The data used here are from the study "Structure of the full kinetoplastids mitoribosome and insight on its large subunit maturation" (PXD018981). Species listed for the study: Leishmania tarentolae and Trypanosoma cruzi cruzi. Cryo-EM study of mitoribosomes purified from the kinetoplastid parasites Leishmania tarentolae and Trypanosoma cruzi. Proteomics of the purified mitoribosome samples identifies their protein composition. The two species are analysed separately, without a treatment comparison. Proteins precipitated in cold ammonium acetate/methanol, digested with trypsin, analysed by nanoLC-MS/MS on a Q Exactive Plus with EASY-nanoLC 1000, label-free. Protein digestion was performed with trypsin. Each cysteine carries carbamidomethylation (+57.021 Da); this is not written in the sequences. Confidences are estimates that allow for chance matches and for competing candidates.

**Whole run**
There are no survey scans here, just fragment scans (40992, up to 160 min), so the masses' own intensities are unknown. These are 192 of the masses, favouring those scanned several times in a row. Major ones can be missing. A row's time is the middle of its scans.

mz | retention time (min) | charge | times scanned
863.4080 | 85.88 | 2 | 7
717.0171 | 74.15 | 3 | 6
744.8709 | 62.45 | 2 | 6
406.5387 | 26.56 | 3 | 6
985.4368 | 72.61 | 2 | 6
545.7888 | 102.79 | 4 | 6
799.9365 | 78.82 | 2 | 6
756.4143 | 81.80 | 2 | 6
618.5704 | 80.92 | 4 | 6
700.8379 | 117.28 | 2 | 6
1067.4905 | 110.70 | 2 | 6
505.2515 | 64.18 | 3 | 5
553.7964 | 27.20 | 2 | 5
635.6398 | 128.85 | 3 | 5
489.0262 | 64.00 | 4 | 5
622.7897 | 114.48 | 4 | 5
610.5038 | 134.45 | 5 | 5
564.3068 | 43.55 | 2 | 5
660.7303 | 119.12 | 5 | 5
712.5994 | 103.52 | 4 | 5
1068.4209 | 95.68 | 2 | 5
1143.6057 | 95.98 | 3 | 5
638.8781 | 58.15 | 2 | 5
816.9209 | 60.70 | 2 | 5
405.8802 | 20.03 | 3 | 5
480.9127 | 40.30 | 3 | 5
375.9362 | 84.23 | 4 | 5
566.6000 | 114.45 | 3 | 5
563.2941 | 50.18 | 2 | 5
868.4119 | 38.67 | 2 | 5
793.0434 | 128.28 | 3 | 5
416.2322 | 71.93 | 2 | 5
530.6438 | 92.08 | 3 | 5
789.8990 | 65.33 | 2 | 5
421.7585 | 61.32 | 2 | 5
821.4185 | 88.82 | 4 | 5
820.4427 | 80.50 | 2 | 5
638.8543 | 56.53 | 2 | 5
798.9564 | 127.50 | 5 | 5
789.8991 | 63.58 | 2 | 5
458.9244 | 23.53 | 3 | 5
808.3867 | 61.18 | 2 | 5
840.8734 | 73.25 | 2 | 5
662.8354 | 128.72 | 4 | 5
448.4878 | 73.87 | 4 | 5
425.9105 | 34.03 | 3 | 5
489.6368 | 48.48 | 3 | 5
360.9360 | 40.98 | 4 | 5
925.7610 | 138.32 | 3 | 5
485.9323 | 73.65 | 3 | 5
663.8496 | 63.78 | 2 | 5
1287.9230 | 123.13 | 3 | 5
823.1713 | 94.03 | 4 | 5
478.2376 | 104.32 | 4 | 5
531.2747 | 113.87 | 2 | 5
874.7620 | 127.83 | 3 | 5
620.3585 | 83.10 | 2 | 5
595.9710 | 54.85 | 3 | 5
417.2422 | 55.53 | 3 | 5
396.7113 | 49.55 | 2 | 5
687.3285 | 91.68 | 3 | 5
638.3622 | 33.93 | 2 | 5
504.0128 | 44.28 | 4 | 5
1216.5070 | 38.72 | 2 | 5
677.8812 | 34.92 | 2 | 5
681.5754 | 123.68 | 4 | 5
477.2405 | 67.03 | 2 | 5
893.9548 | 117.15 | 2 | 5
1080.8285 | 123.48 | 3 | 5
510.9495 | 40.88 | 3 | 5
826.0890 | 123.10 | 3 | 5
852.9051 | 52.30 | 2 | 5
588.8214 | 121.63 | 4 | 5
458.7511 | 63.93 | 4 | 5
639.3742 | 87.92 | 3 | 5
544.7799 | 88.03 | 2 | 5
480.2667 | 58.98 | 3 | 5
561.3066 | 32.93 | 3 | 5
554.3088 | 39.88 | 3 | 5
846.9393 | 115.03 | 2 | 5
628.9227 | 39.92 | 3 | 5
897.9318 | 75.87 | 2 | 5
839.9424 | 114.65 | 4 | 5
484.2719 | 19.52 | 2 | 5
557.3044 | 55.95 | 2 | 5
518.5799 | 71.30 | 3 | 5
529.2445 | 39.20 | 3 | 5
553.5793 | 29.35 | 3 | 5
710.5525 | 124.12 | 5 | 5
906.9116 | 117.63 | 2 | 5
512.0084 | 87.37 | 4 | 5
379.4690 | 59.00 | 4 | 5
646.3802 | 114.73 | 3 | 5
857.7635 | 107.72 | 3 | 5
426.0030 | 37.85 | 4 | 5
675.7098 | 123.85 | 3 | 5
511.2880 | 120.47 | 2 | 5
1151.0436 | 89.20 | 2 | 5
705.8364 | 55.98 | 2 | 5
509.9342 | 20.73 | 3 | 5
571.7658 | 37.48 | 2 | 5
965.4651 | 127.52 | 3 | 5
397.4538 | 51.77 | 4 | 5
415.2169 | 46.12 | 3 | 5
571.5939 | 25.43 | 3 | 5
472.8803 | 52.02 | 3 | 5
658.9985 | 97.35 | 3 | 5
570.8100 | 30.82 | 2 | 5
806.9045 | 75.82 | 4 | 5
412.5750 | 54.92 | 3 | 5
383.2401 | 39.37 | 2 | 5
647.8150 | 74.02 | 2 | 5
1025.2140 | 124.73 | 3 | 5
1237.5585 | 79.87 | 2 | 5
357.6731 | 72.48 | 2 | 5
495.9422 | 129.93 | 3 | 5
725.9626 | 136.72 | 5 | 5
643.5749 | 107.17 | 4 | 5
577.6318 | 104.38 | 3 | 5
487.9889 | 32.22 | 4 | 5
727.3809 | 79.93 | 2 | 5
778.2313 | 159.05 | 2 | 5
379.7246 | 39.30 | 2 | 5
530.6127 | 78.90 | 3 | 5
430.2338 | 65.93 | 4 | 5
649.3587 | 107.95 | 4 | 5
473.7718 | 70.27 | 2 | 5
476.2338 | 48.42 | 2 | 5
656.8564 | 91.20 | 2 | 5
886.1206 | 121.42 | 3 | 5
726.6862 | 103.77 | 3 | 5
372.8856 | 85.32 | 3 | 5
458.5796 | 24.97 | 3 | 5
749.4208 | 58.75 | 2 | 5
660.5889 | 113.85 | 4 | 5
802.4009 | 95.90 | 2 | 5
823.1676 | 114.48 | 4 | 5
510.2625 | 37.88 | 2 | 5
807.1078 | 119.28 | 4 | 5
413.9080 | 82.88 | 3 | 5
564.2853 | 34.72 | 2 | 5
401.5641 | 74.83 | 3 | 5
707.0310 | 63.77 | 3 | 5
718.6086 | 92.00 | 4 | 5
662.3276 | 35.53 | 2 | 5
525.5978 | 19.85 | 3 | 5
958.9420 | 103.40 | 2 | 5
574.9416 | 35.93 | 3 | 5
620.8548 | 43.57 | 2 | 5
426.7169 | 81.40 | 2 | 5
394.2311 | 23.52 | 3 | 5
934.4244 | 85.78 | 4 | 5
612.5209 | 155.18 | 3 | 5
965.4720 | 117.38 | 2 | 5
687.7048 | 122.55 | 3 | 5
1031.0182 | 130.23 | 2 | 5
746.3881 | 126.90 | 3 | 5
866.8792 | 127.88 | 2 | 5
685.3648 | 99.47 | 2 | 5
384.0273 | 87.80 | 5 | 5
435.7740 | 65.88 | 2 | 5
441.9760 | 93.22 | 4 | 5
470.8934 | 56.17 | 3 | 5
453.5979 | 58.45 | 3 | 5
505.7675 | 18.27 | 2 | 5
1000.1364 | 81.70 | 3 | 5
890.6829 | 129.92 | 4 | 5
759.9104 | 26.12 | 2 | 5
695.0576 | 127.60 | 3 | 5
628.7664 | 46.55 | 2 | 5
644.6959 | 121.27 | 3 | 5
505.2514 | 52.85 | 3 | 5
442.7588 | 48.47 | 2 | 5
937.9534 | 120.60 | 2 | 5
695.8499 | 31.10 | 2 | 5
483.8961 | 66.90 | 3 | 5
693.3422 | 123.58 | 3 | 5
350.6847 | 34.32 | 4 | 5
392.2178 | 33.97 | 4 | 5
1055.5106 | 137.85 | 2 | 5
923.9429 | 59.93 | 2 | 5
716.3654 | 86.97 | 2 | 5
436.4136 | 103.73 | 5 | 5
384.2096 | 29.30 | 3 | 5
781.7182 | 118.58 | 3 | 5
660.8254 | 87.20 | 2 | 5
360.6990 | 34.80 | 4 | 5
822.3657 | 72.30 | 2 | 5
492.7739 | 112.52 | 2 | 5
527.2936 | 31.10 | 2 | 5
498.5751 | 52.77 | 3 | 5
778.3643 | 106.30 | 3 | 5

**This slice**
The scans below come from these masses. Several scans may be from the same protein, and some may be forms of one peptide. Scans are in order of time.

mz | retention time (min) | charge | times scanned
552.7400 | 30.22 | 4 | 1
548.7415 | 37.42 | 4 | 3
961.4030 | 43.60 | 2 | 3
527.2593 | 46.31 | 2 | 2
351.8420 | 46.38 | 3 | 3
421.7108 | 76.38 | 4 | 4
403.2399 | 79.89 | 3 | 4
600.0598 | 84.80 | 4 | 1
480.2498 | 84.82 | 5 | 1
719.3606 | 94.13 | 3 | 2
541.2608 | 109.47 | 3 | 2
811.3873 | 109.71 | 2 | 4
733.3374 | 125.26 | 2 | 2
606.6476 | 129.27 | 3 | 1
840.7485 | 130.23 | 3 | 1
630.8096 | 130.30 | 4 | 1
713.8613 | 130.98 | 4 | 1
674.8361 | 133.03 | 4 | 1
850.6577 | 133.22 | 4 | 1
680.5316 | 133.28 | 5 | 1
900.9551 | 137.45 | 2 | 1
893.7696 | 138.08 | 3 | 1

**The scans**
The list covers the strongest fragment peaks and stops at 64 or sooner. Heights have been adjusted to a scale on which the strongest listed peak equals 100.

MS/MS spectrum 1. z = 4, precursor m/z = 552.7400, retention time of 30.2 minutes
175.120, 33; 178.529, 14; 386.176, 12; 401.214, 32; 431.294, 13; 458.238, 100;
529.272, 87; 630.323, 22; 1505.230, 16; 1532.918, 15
Annotated peaks: 175.120 -> y1, 386.176 -> b3, 401.214 -> y3, 458.238 -> y4, 529.272 -> y5, 630.323 -> y6
Best hit: NRDM[+15.9949]SDNHKGEDYTAGPER
Confidence: 0.90

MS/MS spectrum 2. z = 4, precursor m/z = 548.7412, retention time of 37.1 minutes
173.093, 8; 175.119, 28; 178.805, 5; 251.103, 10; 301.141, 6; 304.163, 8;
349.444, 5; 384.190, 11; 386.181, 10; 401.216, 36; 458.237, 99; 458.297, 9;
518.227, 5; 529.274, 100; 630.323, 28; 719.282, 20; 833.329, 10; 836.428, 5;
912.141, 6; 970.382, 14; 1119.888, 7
Against scan 1, this peptide measures about 16.00 Da lighter. Shared peaks include that scan's b3, y1, y3, y4, y5 and y6.
Annotated peaks: 173.093 -> int(TA), 175.119 -> y1, 304.163 -> y2, 384.190 -> y3-NH3, 386.181 -> b3, 401.216 -> y3, 458.237 -> y4, 529.274 -> y5, 630.323 -> y6, 719.282 -> b6, 833.329 -> b7, 970.382 -> b8
Best hit: NRDMSDNHKGEDYTAGPER
Confidence: 0.99

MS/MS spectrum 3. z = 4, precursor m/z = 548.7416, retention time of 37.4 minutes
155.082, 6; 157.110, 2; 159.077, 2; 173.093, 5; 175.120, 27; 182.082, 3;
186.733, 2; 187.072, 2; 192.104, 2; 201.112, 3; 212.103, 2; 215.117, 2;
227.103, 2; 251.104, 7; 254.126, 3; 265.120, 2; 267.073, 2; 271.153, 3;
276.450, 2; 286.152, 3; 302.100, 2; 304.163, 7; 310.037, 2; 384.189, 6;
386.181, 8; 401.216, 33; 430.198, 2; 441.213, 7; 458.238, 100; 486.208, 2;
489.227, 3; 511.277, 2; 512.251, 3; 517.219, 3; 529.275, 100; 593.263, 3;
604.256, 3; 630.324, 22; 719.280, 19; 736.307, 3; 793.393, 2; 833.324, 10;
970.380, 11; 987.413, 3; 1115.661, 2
Same precursor as scan 2 and at about the same time. Recurring here: that scan's b7, b8, y1, y2, y3, y4, y5 and y6.
Annotated peaks: 155.082 -> int(GP), 157.110 -> y1-H2O, 159.077 -> int(GE-CO), 173.093 -> int(TA), 175.120 -> y1, 187.072 -> int(GE), 192.104 -> y3-H2O++, 201.112 -> y3++, 227.103 -> int(PE), 254.126 -> b2-NH3, 265.120 -> int(YT), 271.153 -> b2, 286.152 -> y2-H2O, 302.100 -> int(GED), 304.163 -> y2, 384.189 -> y3-NH3, 386.181 -> b3, 401.216 -> y3, 430.198 -> int(KGED), 441.213 -> y4-NH3, 458.238 -> y4, 489.227 -> a4, 512.251 -> y5-NH3, 517.219 -> b4, 529.275 -> y5, 604.256 -> b5, 630.324 -> y6, 719.280 -> b6, 793.393 -> y7, 833.324 -> b7, 970.380 -> b8
Best hit: NRDMSDNHKGEDYTAGPER
Confidence: 0.98

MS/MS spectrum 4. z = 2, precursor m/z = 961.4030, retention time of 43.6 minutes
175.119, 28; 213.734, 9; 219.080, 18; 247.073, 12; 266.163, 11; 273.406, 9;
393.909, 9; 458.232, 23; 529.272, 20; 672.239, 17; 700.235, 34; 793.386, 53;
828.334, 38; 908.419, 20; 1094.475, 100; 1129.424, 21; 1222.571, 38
Against scan 2, the neutral mass is about 270.14 Da lighter. Recurring here: that scan's y1, y4 and y5. Shifted by that mass: that scan's b8 to 700.235 (b6 here).
Annotated peaks: 175.119 -> y1, 219.080 -> a2, 247.073 -> b2, 266.163 -> int(HK), 458.232 -> y4, 529.272 -> y5, 672.239 -> a6, 700.235 -> b6, 793.386 -> y7, 828.334 -> b7, 908.419 -> y8, 1094.475 -> y10, 1129.424 -> b10, 1222.571 -> y11
Best hit: DMSDNHKGEDYTAGPER
Confidence: 0.99

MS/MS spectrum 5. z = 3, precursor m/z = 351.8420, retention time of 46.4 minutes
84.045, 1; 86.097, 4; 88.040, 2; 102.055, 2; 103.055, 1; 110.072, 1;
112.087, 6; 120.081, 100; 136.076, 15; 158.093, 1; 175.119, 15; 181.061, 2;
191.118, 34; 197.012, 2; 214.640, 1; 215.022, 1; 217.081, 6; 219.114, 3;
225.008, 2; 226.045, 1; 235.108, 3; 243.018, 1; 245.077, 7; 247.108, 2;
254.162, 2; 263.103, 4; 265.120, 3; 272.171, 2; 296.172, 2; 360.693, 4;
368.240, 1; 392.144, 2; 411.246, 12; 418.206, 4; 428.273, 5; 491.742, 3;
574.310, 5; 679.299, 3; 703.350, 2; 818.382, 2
Annotated peaks: 84.045 -> Imm-E-H2O, 88.040 -> Imm-D, 102.055 -> Imm-E, 112.087 -> Imm-R-NH3, 120.081 -> Imm-F, 136.076 -> Imm-Y, 158.093 -> y1-NH3, 175.119 -> y1, 191.118 -> a2, 214.640 -> y3++, 217.081 -> int(DE-CO), 219.114 -> b2, 235.108 -> int(FD-CO), 245.077 -> int(DE), 254.162 -> int(PR), 263.103 -> int(FD), 296.172 -> y4++, 360.693 -> y5++, 392.144 -> int(FDE), 411.246 -> y3-NH3, 418.206 -> y6++, 428.273 -> y3, 491.742 -> y7++, 574.310 -> y4-NH3, 703.350 -> y5-NH3, 818.382 -> y6-NH3
Best hit: AFDEYPRR
Confidence: 0.99

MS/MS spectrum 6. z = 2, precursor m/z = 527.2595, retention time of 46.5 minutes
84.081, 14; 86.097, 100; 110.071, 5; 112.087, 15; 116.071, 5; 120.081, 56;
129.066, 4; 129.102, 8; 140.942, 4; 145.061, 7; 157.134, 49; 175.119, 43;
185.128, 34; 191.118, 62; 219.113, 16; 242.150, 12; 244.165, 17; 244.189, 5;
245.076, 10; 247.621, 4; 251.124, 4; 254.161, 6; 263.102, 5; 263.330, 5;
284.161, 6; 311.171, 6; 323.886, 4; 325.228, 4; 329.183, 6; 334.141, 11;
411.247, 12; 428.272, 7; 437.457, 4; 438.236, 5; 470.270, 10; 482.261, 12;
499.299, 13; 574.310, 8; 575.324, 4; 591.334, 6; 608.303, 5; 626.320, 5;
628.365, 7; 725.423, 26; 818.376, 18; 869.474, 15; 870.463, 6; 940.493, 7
Same neutral mass as scan 5, in a different charge state and at about the same time. Shared peaks include that scan's b2, y1 and y3.
Annotated peaks: 112.087 -> Imm-R-NH3, 120.081 -> Imm-F, 175.119 -> y1, 191.118 -> a2, 219.113 -> b2, 334.141 -> b3, 411.247 -> y3-NH3, 428.272 -> y3, 574.310 -> y4-NH3, 591.334 -> y4, 818.376 -> y6-NH3
Best hit: AFDEYPRR
Confidence: 0.95
Likely co-fragmented peptide: LAGSPPSTVPK (2+, m/z 527.30): 185.128 -> b2, 242.150 -> b3, 244.165 -> y2, 329.183 -> b4, 628.365 -> y6, 725.423 -> y7, 869.474 -> y9

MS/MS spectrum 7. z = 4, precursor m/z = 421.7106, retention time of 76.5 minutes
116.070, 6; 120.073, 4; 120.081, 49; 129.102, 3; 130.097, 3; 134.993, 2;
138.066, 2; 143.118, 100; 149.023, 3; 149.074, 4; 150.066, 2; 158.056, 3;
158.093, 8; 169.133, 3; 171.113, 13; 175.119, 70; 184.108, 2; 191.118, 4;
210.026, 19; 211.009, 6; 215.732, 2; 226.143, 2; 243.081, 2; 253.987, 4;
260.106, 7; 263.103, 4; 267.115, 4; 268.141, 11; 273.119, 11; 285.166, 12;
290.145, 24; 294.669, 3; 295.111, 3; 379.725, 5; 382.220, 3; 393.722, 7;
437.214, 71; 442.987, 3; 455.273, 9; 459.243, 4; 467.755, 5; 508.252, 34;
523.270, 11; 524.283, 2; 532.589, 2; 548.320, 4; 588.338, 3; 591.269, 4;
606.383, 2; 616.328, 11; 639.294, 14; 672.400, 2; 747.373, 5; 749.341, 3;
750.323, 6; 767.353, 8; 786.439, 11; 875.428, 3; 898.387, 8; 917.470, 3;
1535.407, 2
Annotated peaks: 120.081 -> Imm-F, 143.118 -> a2, 158.093 -> y1-NH3, 171.113 -> b2, 175.119 -> y1, 260.106 -> int(MQ), 263.103 -> int(FD), 273.119 -> y2-NH3, 285.166 -> int(QR), 290.145 -> y2, 382.220 -> int(QRP), 393.722 -> b7++, 437.214 -> y3, 455.273 -> b4, 459.243 -> b8++, 508.252 -> y4, 523.270 -> b9++, 591.269 -> int(PPHMQ), 639.294 -> y5, 749.341 -> y6-H2O, 750.323 -> y6-NH3, 767.353 -> y6, 786.439 -> b7, 898.387 -> y7, 917.470 -> b8
Best hit: GIQRPPHMQMAFDR
Confidence: 0.99

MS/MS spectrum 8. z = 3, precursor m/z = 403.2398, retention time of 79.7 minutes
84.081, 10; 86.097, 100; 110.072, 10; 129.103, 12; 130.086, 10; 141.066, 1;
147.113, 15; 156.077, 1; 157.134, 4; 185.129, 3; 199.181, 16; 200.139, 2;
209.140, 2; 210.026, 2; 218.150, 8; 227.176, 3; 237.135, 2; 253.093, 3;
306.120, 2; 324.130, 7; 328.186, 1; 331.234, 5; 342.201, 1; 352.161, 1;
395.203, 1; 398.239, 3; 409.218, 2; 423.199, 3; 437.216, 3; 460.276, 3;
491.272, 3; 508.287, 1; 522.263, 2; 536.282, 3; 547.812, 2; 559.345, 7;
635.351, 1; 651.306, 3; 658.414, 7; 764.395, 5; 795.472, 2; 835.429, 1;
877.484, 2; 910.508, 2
Annotated peaks: 84.081 -> Imm-K-NH3, 86.097 -> Imm-L/I, 110.072 -> Imm-H, 129.103 -> y1-H2O, 130.086 -> y1-NH3, 147.113 -> y1, 157.134 -> int(LA-CO), 185.129 -> int(LA), 199.181 -> a2, 200.139 -> y2-H2O, 209.140 -> int(HV-CO), 218.150 -> y2, 227.176 -> b2, 237.135 -> int(HV), 253.093 -> int(DH), 324.130 -> int(ADH), 328.186 -> int(VVE), 331.234 -> y3, 342.201 -> int(VEL), 352.161 -> int(DHV), 398.239 -> y7++, 423.199 -> int(ADHV), 437.216 -> int(LADH), 460.276 -> y4, 491.272 -> y9++, 547.812 -> y10++, 559.345 -> y5, 658.414 -> y6, 795.472 -> y7, 877.484 -> b8, 910.508 -> y8
Best hit: ILADHVVELAK
Confidence: 0.99

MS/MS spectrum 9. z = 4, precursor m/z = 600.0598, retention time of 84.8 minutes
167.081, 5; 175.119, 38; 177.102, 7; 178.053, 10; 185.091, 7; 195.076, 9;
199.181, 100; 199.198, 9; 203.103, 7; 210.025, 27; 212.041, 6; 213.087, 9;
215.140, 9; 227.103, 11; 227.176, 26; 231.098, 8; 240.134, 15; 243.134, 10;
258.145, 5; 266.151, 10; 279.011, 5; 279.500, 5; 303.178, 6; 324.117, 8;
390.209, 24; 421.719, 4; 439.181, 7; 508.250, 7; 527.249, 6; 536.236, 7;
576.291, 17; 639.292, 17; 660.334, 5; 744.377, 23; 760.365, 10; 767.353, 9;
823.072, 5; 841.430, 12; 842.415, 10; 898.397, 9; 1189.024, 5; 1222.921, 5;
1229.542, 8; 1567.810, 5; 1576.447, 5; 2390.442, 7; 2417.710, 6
Relative to scan 7, the neutral mass is about 713.40 Da heavier. The peaks in common include that scan's y1, y4, y5, y6 and y7.
Annotated peaks: 175.119 -> y1, 199.181 -> a2, 227.176 -> b2, 508.250 -> y4, 639.292 -> y5, 767.353 -> y6, 842.415 -> y14++, 898.397 -> y7
Best hit: IIETEKGIQRPPHMQMAFDR
Confidence: 0.90

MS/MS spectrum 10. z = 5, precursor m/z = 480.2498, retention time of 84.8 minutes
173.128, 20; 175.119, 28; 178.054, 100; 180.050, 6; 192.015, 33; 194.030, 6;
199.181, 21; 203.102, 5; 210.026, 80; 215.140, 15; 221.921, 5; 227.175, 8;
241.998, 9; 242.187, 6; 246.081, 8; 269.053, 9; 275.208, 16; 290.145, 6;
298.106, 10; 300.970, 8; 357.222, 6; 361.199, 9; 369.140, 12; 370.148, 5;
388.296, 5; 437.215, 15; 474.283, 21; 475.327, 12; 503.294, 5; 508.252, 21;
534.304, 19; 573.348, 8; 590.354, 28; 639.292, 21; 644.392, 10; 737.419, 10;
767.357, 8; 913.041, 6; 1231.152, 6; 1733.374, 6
The same neutral mass as scan 9, at another charge and at about the same time. Recurring here: that scan's b2, y1, y4, y5 and y6.
Annotated peaks: 175.119 -> y1, 199.181 -> a2, 227.175 -> b2, 290.145 -> y2, 437.215 -> y3, 508.252 -> y4, 639.292 -> y5, 767.357 -> y6
Best hit: IIETEKGIQRPPHMQMAFDR
Confidence: 0.90

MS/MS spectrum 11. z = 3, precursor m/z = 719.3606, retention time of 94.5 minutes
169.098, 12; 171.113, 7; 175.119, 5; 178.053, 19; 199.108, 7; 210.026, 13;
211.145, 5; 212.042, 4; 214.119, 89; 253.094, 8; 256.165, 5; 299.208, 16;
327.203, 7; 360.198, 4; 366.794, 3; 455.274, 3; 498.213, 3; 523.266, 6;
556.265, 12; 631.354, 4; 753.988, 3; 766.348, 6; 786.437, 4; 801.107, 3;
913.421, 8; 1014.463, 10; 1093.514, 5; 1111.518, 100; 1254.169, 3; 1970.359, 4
Relative to scan 7, the neutral mass is about 472.25 Da heavier. The peaks in common include that scan's b2, b4, b7 and b9++. Moved by the same mass: scan 7's y5 to 1111.518 (y9 here).
Annotated peaks: 171.113 -> b2, 455.274 -> b4, 523.266 -> b9++, 556.265 -> y9++, 631.354 -> b6-H2O, 786.437 -> b7, 1093.514 -> y9-H2O, 1111.518 -> y9
Best hit: GIQRPPHMQMAFDRWASK
Confidence: 0.60
Likely co-fragmented peptide: AAALPTFNEYGQR (2+, m/z 719.36): 175.119 -> y1, 214.119 -> b3, 327.203 -> b4, 360.198 -> y3, 766.348 -> y6, 1014.463 -> y8

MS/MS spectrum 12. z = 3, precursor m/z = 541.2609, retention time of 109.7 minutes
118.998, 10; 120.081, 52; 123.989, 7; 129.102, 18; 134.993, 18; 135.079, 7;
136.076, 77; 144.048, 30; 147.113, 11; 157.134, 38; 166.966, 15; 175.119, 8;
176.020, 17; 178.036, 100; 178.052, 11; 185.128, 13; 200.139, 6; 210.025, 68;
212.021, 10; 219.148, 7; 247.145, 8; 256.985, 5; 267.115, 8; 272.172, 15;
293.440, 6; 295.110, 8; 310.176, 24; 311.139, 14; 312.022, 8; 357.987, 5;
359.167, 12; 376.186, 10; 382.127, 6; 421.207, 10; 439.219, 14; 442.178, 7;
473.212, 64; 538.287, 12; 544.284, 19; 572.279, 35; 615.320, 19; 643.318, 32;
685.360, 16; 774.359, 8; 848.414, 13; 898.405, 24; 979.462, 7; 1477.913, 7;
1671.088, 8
Annotated peaks: 120.081 -> Imm-F, 129.102 -> y1-H2O, 136.076 -> Imm-Y, 147.113 -> y1, 219.148 -> int(FV-CO), 247.145 -> int(FV), 267.115 -> int(MY-CO), 295.110 -> int(MY), 310.176 -> y2, 311.139 -> int(YF), 359.167 -> b3, 376.186 -> int(FVE), 421.207 -> y3-H2O, 439.219 -> y3, 442.178 -> int(MYF), 473.212 -> b4, 538.287 -> y4, 544.284 -> a5, 572.279 -> b5, 615.320 -> a6, 643.318 -> b6, 685.360 -> y5, 774.359 -> b7, 848.414 -> y6, 979.462 -> y7
Best hit: RSDNVAMYFVEYK
Confidence: 0.99

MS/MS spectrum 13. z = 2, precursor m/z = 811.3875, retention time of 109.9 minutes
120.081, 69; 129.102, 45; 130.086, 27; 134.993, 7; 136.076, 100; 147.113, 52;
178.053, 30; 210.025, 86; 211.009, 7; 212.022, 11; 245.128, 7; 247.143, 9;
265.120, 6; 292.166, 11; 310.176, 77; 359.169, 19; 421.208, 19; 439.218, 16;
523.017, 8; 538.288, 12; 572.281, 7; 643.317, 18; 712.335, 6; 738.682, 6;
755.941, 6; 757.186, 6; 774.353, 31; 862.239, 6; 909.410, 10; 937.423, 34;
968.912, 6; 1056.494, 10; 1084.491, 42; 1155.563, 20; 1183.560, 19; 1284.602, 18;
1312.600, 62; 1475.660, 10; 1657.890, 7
Same neutral mass as scan 12, in a different charge state and at about the same time. Recurring here: that scan's b3, b5, b6, b7, y1, y2, y3 and y4.
Annotated peaks: 120.081 -> Imm-F, 129.102 -> y1-H2O, 130.086 -> y1-NH3, 136.076 -> Imm-Y, 147.113 -> y1, 247.143 -> int(FV), 292.166 -> y2-H2O, 310.176 -> y2, 359.169 -> b3, 421.208 -> y3-H2O, 439.218 -> y3, 538.288 -> y4, 572.281 -> b5, 643.317 -> b6, 774.353 -> b7, 937.423 -> b8, 1056.494 -> a9, 1084.491 -> b9, 1155.563 -> a10, 1183.560 -> b10, 1284.602 -> a11, 1312.600 -> b11, 1475.660 -> b12
Best hit: RSDNVAMYFVEYK
Confidence: 0.99

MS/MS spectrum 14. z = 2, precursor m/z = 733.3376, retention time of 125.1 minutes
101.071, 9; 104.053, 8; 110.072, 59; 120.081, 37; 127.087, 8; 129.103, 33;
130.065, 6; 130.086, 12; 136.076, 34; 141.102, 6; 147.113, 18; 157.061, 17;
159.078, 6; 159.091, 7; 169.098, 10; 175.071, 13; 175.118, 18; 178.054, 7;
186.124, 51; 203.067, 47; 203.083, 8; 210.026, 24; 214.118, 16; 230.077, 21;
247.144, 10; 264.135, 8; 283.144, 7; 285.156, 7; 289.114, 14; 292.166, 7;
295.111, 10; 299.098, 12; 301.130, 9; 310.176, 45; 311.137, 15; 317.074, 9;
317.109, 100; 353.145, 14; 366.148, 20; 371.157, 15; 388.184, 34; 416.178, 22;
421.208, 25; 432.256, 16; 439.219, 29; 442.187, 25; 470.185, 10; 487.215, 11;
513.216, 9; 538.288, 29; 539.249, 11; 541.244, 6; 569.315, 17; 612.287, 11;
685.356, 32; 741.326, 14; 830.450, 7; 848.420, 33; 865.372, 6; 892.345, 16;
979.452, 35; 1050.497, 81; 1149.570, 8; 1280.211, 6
Relative to scan 13, this peptide measures about 156.10 Da lighter. Recurring here: scan 13's y1, y2, y3 and y4. Moved by the same mass: scan 13's b3 to 203.067 (b2 here), b5 to 416.178 (b4 here), b6 to 487.215 (b5 here).
Annotated peaks: 104.053 -> Imm-M, 120.081 -> Imm-F, 129.103 -> y1-H2O, 130.086 -> y1-NH3, 136.076 -> Imm-Y, 147.113 -> y1, 175.071 -> a2, 186.124 -> int(NV-CO), 203.067 -> b2, 203.083 -> int(AM), 214.118 -> int(NV), 230.077 -> int(DN), 247.144 -> int(FV), 283.144 -> int(YF-CO), 285.156 -> int(NVA), 289.114 -> a3, 292.166 -> y2-H2O, 295.111 -> int(MY), 299.098 -> b3-H2O, 310.176 -> y2, 311.137 -> int(YF), 317.109 -> b3, 366.148 -> int(AMY), 388.184 -> a4, 416.178 -> b4, 421.208 -> y3-H2O, 439.219 -> y3, 470.185 -> b5-NH3, 487.215 -> b5, 513.216 -> int(AMYF), 538.288 -> y4, 539.249 -> int(YFVE), 541.244 -> int(MYFV), 685.356 -> y5, 848.420 -> y6, 979.452 -> y7, 1050.497 -> y8, 1149.570 -> y9
Best hit: SDNVAMYFVEYK
Confidence: 0.99

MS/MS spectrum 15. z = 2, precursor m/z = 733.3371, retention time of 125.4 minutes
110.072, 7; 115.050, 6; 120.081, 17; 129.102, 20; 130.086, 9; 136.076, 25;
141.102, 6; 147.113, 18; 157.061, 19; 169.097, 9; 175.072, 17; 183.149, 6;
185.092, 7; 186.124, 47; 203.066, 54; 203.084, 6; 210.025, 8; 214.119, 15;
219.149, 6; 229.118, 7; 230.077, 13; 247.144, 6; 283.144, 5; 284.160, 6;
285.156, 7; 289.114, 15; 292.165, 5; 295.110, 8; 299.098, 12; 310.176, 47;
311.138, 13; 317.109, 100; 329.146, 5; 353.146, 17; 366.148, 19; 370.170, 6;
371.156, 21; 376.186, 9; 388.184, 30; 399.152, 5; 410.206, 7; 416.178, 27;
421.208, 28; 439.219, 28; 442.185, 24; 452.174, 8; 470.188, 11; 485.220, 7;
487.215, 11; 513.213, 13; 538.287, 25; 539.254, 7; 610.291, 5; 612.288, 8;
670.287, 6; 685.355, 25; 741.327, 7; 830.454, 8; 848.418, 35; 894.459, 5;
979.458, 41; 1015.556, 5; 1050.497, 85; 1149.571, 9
Same precursor as scan 14 and at about the same time. Recurring here: scan 14's y2, y3, y4, y5, y6, y7, y8 and y9.
Annotated peaks: 120.081 -> Imm-F, 129.102 -> y1-H2O, 130.086 -> y1-NH3, 136.076 -> Imm-Y, 147.113 -> y1, 175.072 -> a2, 186.124 -> int(NV-CO), 203.066 -> b2, 203.084 -> int(AM), 214.119 -> int(NV), 219.149 -> int(FV-CO), 229.118 -> int(VE), 230.077 -> int(DN), 247.144 -> int(FV), 283.144 -> int(YF-CO), 285.156 -> int(NVA), 289.114 -> a3, 292.165 -> y2-H2O, 295.110 -> int(MY), 299.098 -> b3-H2O, 310.176 -> y2, 311.138 -> int(YF), 317.109 -> b3, 329.146 -> int(DNV), 366.148 -> int(AMY), 376.186 -> int(FVE), 388.184 -> a4, 399.152 -> b4-NH3, 410.206 -> int(YFV), 416.178 -> b4, 421.208 -> y3-H2O, 439.219 -> y3, 470.188 -> b5-NH3, 487.215 -> b5, 513.213 -> int(AMYF), 538.287 -> y4, 539.254 -> int(YFVE), 685.355 -> y5, 848.418 -> y6, 979.458 -> y7, 1050.497 -> y8, 1149.571 -> y9
Best hit: SDNVAMYFVEYK
Confidence: 0.99

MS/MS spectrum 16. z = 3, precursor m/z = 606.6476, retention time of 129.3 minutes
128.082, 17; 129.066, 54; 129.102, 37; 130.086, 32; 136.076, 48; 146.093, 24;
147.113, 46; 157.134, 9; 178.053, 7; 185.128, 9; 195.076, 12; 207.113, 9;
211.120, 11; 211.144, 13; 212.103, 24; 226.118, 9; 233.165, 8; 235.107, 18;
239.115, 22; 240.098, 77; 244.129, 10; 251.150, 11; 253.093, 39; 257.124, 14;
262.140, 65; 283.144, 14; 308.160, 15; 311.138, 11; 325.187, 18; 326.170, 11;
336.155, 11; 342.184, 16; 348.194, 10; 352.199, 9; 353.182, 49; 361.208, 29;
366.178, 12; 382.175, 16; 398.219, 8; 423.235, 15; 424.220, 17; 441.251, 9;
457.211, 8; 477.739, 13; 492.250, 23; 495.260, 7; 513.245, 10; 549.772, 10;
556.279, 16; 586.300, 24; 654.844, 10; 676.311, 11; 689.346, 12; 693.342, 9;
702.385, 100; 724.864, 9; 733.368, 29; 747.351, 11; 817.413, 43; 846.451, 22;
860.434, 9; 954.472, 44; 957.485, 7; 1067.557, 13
Annotated peaks: 129.102 -> y1-H2O, 130.086 -> y1-NH3, 136.076 -> Imm-Y, 147.113 -> y1, 157.134 -> int(LA-CO), 185.128 -> int(LA), 207.113 -> int(AY-CO), 211.144 -> int(PL), 235.107 -> int(AY), 239.115 -> b2-H2O, 240.098 -> b2-NH3, 244.129 -> y2-H2O, 251.150 -> int(LH), 253.093 -> int(HD), 257.124 -> b2, 262.140 -> y2, 283.144 -> int(YF-CO), 311.138 -> int(YF), 326.170 -> int(DPL), 342.184 -> int(PLM), 348.194 -> int(LAY), 352.199 -> b3-H2O, 353.182 -> b3-NH3, 361.208 -> y3, 366.178 -> int(LHD), 382.175 -> int(AYF), 398.219 -> int(FLH), 423.235 -> b4-H2O, 424.220 -> b4-NH3, 441.251 -> int(PLMV), 457.211 -> int(DPLM), 477.739 -> y8++, 492.250 -> y4, 495.260 -> int(LAYF), 513.245 -> int(FLHD), 549.772 -> b9-H2O++, 556.279 -> int(PLMVD), 586.300 -> b5-H2O, 654.844 -> b11-H2O++, 689.346 -> y11++, 702.385 -> y6, 724.864 -> y12++, 733.368 -> b6-H2O, 817.413 -> y7, 846.451 -> b7-H2O, 954.472 -> y8, 1067.557 -> y9
Best hit: QQLAYFLHDPLMVDK
Confidence: 0.99

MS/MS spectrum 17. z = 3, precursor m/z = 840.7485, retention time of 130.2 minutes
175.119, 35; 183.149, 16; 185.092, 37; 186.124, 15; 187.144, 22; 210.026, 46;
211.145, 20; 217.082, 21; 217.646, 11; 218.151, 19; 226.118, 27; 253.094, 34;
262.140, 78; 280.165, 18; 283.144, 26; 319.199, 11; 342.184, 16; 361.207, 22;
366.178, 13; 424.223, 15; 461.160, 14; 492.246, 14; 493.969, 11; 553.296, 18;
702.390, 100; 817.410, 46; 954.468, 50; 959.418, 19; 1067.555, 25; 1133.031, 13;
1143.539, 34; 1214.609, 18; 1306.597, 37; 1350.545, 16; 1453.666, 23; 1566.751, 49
Against scan 16, this peptide measures about 702.30 Da heavier. Shared peaks include that scan's y2, y3, y4, y6, y7, y8 and y9. Shifted by that mass: scan 16's b2 to 959.418 (b9 here).
Annotated peaks: 183.149 -> int(PL-CO), 211.145 -> int(PL), 217.082 -> int(DT), 253.094 -> int(HD), 262.140 -> y2, 342.184 -> int(PLM), 361.207 -> y3, 366.178 -> int(LHD), 424.223 -> int(YFL), 492.246 -> y4, 702.390 -> y6, 817.410 -> y7, 954.468 -> y8, 959.418 -> b9, 1067.555 -> y9, 1143.539 -> b11, 1214.609 -> y10, 1306.597 -> b12, 1453.666 -> b13, 1566.751 -> b14
Best hit: AGDTDSRQQLAYFLHDPLMVDK
Confidence: 0.90

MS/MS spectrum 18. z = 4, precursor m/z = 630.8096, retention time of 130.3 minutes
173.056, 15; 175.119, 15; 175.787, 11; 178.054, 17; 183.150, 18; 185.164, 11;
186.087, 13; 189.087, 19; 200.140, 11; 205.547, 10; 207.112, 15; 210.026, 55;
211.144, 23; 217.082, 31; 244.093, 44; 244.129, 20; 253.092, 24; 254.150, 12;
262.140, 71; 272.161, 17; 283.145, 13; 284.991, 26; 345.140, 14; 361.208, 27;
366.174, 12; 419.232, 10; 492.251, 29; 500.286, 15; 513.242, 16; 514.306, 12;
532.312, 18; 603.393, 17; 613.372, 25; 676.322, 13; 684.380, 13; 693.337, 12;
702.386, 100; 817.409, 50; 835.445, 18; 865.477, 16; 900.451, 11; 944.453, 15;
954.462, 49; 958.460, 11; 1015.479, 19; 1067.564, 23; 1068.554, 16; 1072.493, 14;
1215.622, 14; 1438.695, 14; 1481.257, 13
The same neutral mass as scan 17, in a different charge state and at about the same time. Shared peaks include that scan's y2, y3, y4, y6, y7, y8 and y9.
Annotated peaks: 173.056 -> int(GD), 183.150 -> int(PL-CO), 189.087 -> int(DT-CO), 211.144 -> int(PL), 217.082 -> int(DT), 244.093 -> b3, 244.129 -> y2-H2O, 253.092 -> int(HD), 262.140 -> y2, 345.140 -> b4, 361.208 -> y3, 366.174 -> int(LHD), 492.251 -> y4, 513.242 -> int(FLHD), 684.380 -> y6-H2O, 702.386 -> y6, 817.409 -> y7, 900.451 -> y15-H2O++, 954.462 -> y8, 958.460 -> b17++, 1067.564 -> y9, 1072.493 -> b10
Best hit: AGDTDSRQQLAYFLHDPLMVDK
Confidence: 0.99

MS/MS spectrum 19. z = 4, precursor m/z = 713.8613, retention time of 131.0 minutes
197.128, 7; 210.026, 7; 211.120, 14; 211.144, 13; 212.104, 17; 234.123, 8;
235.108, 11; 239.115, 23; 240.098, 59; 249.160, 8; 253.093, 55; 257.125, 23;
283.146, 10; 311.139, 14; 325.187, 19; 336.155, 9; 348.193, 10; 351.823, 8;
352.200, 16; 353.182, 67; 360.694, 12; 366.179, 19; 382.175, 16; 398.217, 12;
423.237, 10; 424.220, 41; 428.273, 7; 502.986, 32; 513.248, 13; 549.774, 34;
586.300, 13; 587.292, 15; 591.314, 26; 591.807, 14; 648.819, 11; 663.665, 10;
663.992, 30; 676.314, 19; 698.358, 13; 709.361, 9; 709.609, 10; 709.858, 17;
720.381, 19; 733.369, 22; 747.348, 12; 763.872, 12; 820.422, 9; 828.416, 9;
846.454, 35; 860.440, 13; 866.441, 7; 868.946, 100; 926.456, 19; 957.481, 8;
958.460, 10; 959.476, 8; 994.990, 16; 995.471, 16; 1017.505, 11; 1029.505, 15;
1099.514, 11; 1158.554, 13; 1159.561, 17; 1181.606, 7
Against scan 16, this peptide measures about 1034.50 Da heavier. Shared peaks include that scan's b2. Moved by the same mass, divided by the ion's charge: scan 16's y1 to 1181.606 (y9 here), y8++ to 994.990 (y16++ here).
Annotated peaks: 211.144 -> int(PL), 235.108 -> int(AY), 239.115 -> b2-H2O, 240.098 -> b2-NH3, 253.093 -> int(HD), 257.125 -> b2, 283.146 -> int(YF-CO), 311.139 -> int(YF), 348.193 -> int(LAY), 352.200 -> b3-H2O, 353.182 -> b3-NH3, 360.694 -> y5++, 366.179 -> int(LHD), 382.175 -> int(AYF), 398.217 -> int(FLH), 423.237 -> b4-H2O, 424.220 -> b4-NH3, 428.273 -> y3, 513.248 -> int(FLHD), 549.774 -> b9-H2O++, 586.300 -> b5-H2O, 587.292 -> b5-NH3, 591.314 -> y9++, 648.819 -> y10++, 663.665 -> y16+++, 698.358 -> y11++, 709.361 -> precursor-H2O++++, 709.609 -> precursor-NH3++++, 709.858 -> precursor-NH3++++ 13C, 720.381 -> y5, 733.369 -> b6-H2O, 763.872 -> y12++, 820.422 -> y13++, 828.416 -> y20+++, 846.454 -> b7-H2O, 860.440 -> y14-NH3++, 868.946 -> y14++, 926.456 -> y15++, 994.990 -> y16++, 1099.514 -> b9-NH3, 1181.606 -> y9
Best hit: QQLAYFLHDPLMVDKAFDEYPRR
Confidence: 0.99

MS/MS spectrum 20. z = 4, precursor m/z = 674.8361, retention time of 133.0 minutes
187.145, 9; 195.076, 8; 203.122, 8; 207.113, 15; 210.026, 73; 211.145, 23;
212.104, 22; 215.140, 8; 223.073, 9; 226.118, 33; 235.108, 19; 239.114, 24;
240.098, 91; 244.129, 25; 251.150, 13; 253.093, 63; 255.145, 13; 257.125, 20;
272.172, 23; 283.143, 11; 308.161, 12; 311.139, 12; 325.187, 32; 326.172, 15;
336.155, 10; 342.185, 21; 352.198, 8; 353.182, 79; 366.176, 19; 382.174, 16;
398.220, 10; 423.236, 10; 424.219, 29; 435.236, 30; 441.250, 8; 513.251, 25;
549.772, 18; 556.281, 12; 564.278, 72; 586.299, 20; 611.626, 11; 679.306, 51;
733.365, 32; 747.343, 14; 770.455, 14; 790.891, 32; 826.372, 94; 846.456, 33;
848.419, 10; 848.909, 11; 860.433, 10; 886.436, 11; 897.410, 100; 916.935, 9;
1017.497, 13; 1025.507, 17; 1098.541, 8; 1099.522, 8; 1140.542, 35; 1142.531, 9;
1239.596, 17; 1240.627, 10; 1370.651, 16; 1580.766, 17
Compared with scan 19, the neutral mass is about 156.10 Da lighter. Recurring here: scan 19's b2. Shifted by that mass, divided by the ion's charge: that scan's y3 to 272.172 (y2 here), y5 to 564.278 (y4 here), y9 to 1025.507 (y8 here), y9++ to 513.251 (y8++ here), y14++ to 790.891 (y13++ here).
Annotated peaks: 207.113 -> int(AY-CO), 211.145 -> int(PL), 235.108 -> int(AY), 239.114 -> b2-H2O, 240.098 -> b2-NH3, 244.129 -> int(DK), 251.150 -> int(LH), 253.093 -> int(HD), 255.145 -> y2-NH3, 257.125 -> b2, 272.172 -> y2, 283.143 -> int(YF-CO), 311.139 -> int(YF), 326.172 -> int(DPL), 342.185 -> int(PLM), 352.198 -> b3-H2O, 353.182 -> b3-NH3, 366.176 -> int(LHD), 382.174 -> int(AYF), 398.220 -> int(FLH), 423.236 -> b4-H2O, 424.219 -> b4-NH3, 435.236 -> y3, 441.250 -> b4, 513.251 -> y8++, 549.772 -> b9-H2O++, 556.281 -> int(PLMVD), 564.278 -> y4, 586.299 -> b5-H2O, 611.626 -> y15+++, 679.306 -> y5, 733.365 -> b6-H2O, 790.891 -> y13++, 826.372 -> y6, 846.456 -> b7-H2O, 897.410 -> y7, 916.935 -> y15++, 1025.507 -> y8, 1098.541 -> b9-H2O, 1099.522 -> b9-NH3, 1140.542 -> y9, 1239.596 -> y10, 1370.651 -> y11, 1580.766 -> y13
Best hit: QQLAYFLHDPLMVDKAFDEYPR
Confidence: 0.99

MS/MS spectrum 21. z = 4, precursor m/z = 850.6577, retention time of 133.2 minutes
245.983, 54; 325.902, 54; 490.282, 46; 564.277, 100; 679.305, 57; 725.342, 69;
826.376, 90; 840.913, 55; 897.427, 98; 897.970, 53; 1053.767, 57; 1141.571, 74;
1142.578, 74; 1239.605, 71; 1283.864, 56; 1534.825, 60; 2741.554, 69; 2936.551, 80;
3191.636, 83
Annotated peaks: 564.277 -> y4, 679.305 -> y5, 826.376 -> y6, 897.427 -> y7, 1239.605 -> y10
Best hit: AGDTDSRQQLAYFLHDPLMVDKAFDEYPR picked at isotope +1
Confidence: 0.55

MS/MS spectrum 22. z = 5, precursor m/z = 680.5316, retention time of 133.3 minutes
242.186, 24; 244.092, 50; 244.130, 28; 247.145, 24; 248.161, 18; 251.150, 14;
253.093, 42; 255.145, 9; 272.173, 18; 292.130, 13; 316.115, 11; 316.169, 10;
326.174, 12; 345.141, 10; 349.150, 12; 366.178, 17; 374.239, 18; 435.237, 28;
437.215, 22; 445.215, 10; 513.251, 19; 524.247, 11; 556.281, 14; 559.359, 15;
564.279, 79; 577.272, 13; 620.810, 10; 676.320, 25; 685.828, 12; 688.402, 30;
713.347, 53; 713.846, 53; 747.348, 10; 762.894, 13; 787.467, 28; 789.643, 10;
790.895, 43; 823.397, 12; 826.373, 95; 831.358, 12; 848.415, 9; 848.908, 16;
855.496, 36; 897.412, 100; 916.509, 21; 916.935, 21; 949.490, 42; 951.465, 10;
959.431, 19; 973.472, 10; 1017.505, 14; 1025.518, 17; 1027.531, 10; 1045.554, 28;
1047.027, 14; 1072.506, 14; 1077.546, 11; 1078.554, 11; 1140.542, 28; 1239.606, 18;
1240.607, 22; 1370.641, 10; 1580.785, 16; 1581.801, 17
Relative to scan 20, the neutral mass is about 702.31 Da heavier. Recurring here: that scan's y8, y8++, y9, y10, y11, y13, y13++ and y15++. Shifted by that mass: scan 20's b2 to 959.431 (b9 here).
Annotated peaks: 244.092 -> b3, 244.130 -> int(DK), 251.150 -> int(LH), 253.093 -> int(HD), 255.145 -> y2-NH3, 272.173 -> y2, 326.174 -> int(DPL), 345.141 -> b4, 366.178 -> int(LHD), 435.237 -> y3, 513.251 -> y8++, 556.281 -> int(PLMVD), 564.279 -> y4, 685.828 -> y11++, 790.895 -> y13++, 826.373 -> y6, 831.358 -> b8, 848.415 -> y14++, 897.412 -> y7, 916.935 -> y15++, 951.465 -> y23+++, 959.431 -> b9, 973.472 -> y16++, 1025.518 -> y8, 1047.027 -> y17++, 1072.506 -> b10, 1140.542 -> y9, 1239.606 -> y10, 1240.607 -> y10 13C, 1370.641 -> y11, 1580.785 -> y13, 1581.801 -> y13 13C
Best hit: AGDTDSRQQLAYFLHDPLMVDKAFDEYPR
Confidence: 0.99

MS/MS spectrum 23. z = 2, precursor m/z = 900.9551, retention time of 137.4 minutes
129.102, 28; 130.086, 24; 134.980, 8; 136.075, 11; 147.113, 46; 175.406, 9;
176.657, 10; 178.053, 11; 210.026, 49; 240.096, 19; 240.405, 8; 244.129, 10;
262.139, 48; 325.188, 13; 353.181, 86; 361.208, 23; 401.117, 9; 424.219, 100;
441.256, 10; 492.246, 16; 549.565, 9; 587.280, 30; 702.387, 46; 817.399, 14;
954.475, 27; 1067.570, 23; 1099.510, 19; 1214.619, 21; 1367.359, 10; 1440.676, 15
Relative to scan 16, this peptide measures about 17.03 Da lighter. Shared peaks include that scan's y1, y2, y3, y4, y6, y7, y8 and y9. Moved by the same mass: that scan's b2 to 240.096.
Annotated peaks: 129.102 -> y1-H2O, 130.086 -> y1-NH3, 136.075 -> Imm-Y, 147.113 -> y1, 240.096 -> b2, 244.129 -> y2-H2O, 262.139 -> y2, 325.188 -> a3, 353.181 -> b3, 361.208 -> y3, 424.219 -> b4, 492.246 -> y4, 587.280 -> b5, 702.387 -> y6, 817.399 -> y7, 954.475 -> y8, 1067.570 -> y9, 1099.510 -> b9, 1214.619 -> y10, 1440.676 -> b12
Best hit: [-17.0265]-QQLAYFLHDPLMVDK
Confidence: 0.99

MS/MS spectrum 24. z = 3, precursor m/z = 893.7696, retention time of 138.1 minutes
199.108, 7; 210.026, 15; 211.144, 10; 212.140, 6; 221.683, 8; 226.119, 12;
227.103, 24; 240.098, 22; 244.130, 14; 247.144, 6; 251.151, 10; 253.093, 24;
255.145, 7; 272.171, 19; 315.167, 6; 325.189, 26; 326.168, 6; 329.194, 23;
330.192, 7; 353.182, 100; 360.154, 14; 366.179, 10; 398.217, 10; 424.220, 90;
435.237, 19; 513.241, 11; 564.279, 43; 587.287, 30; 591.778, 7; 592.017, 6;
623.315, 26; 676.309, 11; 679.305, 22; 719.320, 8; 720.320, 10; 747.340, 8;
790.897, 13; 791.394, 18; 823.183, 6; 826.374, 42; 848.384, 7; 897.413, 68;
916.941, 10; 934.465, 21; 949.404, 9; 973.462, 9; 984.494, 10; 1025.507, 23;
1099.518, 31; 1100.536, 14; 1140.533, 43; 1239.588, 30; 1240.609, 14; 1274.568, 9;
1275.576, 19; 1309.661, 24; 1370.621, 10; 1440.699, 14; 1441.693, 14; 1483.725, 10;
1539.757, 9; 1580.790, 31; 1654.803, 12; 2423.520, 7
Compared with scan 20, this peptide measures about 17.03 Da lighter. The peaks in common include scan 20's y5, y6, y7, y8, y9, y13, y13++ and y15++. Shifted by that mass: scan 20's b2 to 240.098, b4 to 424.220.
Annotated peaks: 211.144 -> int(PL), 240.098 -> b2, 244.130 -> int(DK), 251.151 -> int(LH), 253.093 -> int(HD), 255.145 -> y2-NH3, 272.171 -> y2, 315.167 -> int(DKA), 325.189 -> a3, 353.182 -> b3, 366.179 -> int(LHD), 398.217 -> int(FLH), 424.220 -> b4, 435.237 -> y3, 564.279 -> y4, 587.287 -> b5, 679.305 -> y5, 790.897 -> y13++, 791.394 -> y13++ 13C, 826.374 -> y6, 897.413 -> y7, 916.941 -> y15++, 984.494 -> b8, 1025.507 -> y8, 1099.518 -> b9, 1140.533 -> y9, 1309.661 -> b11, 1440.699 -> b12, 1441.693 -> b12 13C, 1483.725 -> y12, 1539.757 -> b13, 1580.790 -> y13, 1654.803 -> b14
Best hit: [-17.0265]-QQLAYFLHDPLMVDKAFDEYPR
Confidence: 0.99

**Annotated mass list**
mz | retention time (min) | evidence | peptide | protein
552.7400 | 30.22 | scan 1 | NRDM[+15.9949]SDNHKGEDYTAGPER | 50s ribosomal protein L17, putative (A0A640KIQ7)
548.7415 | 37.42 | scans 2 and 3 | NRDMSDNHKGEDYTAGPER | 50s ribosomal protein L17, putative (A0A640KIQ7)
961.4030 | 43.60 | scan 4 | DMSDNHKGEDYTAGPER | 50s ribosomal protein L17, putative (A0A640KIQ7)
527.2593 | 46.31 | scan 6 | AFDEYPRR | 50s ribosomal protein L17, putative (A0A640KIQ7)
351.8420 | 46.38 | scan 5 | AFDEYPRR | 50s ribosomal protein L17, putative (A0A640KIQ7)
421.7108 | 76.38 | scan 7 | GIQRPPHMQMAFDR | 50s ribosomal protein L17, putative (A0A640KIQ7)
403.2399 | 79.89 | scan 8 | ILADHVVELAK | 50s ribosomal protein L17, putative (A0A640KIQ7)
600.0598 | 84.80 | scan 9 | IIETEKGIQRPPHMQMAFDR | 50s ribosomal protein L17, putative (A0A640KIQ7)
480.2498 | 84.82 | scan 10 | IIETEKGIQRPPHMQMAFDR | 50s ribosomal protein L17, putative (A0A640KIQ7)
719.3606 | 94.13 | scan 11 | GIQRPPHMQMAFDRWASK (uncertain) | 50s ribosomal protein L17, putative (A0A640KIQ7), if the peptide is right
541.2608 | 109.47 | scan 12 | RSDNVAMYFVEYK | 50s ribosomal protein L17, putative (A0A640KIQ7)
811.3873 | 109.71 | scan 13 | RSDNVAMYFVEYK | 50s ribosomal protein L17, putative (A0A640KIQ7)
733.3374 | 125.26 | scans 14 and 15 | SDNVAMYFVEYK | 50s ribosomal protein L17, putative (A0A640KIQ7)
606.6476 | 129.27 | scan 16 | QQLAYFLHDPLMVDK | 50s ribosomal protein L17, putative (A0A640KIQ7)
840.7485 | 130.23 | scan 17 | AGDTDSRQQLAYFLHDPLMVDK | 50s ribosomal protein L17, putative (A0A640KIQ7)
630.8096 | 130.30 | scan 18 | AGDTDSRQQLAYFLHDPLMVDK | 50s ribosomal protein L17, putative (A0A640KIQ7)
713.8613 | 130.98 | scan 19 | QQLAYFLHDPLMVDKAFDEYPRR | 50s ribosomal protein L17, putative (A0A640KIQ7)
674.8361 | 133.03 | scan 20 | QQLAYFLHDPLMVDKAFDEYPR | 50s ribosomal protein L17, putative (A0A640KIQ7)
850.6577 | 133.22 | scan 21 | AGDTDSRQQLAYFLHDPLMVDKAFDEYPR picked at isotope +1 (uncertain) | 50s ribosomal protein L17, putative (A0A640KIQ7), if the peptide is right
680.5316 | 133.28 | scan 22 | AGDTDSRQQLAYFLHDPLMVDKAFDEYPR | 50s ribosomal protein L17, putative (A0A640KIQ7)
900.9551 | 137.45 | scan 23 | [-17.0265]-QQLAYFLHDPLMVDK | 50s ribosomal protein L17, putative (A0A640KIQ7)
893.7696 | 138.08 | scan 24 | [-17.0265]-QQLAYFLHDPLMVDKAFDEYPR | 50s ribosomal protein L17, putative (A0A640KIQ7)

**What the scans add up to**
- Scans 1, 2, 3, 4, 5, 6, 7, 8, 9, 10, 12, 13, 14, 15, 16, 17, 18, 19, 20, 22, 23 and 24: 13 peptides of 50s ribosomal protein L17, putative (LtaPh_1601600, A0A640KIQ7). These scans cover residues 176-216, 235-266 and 273-292 of its 386 residues. Scans 11 and 21 may belong here too.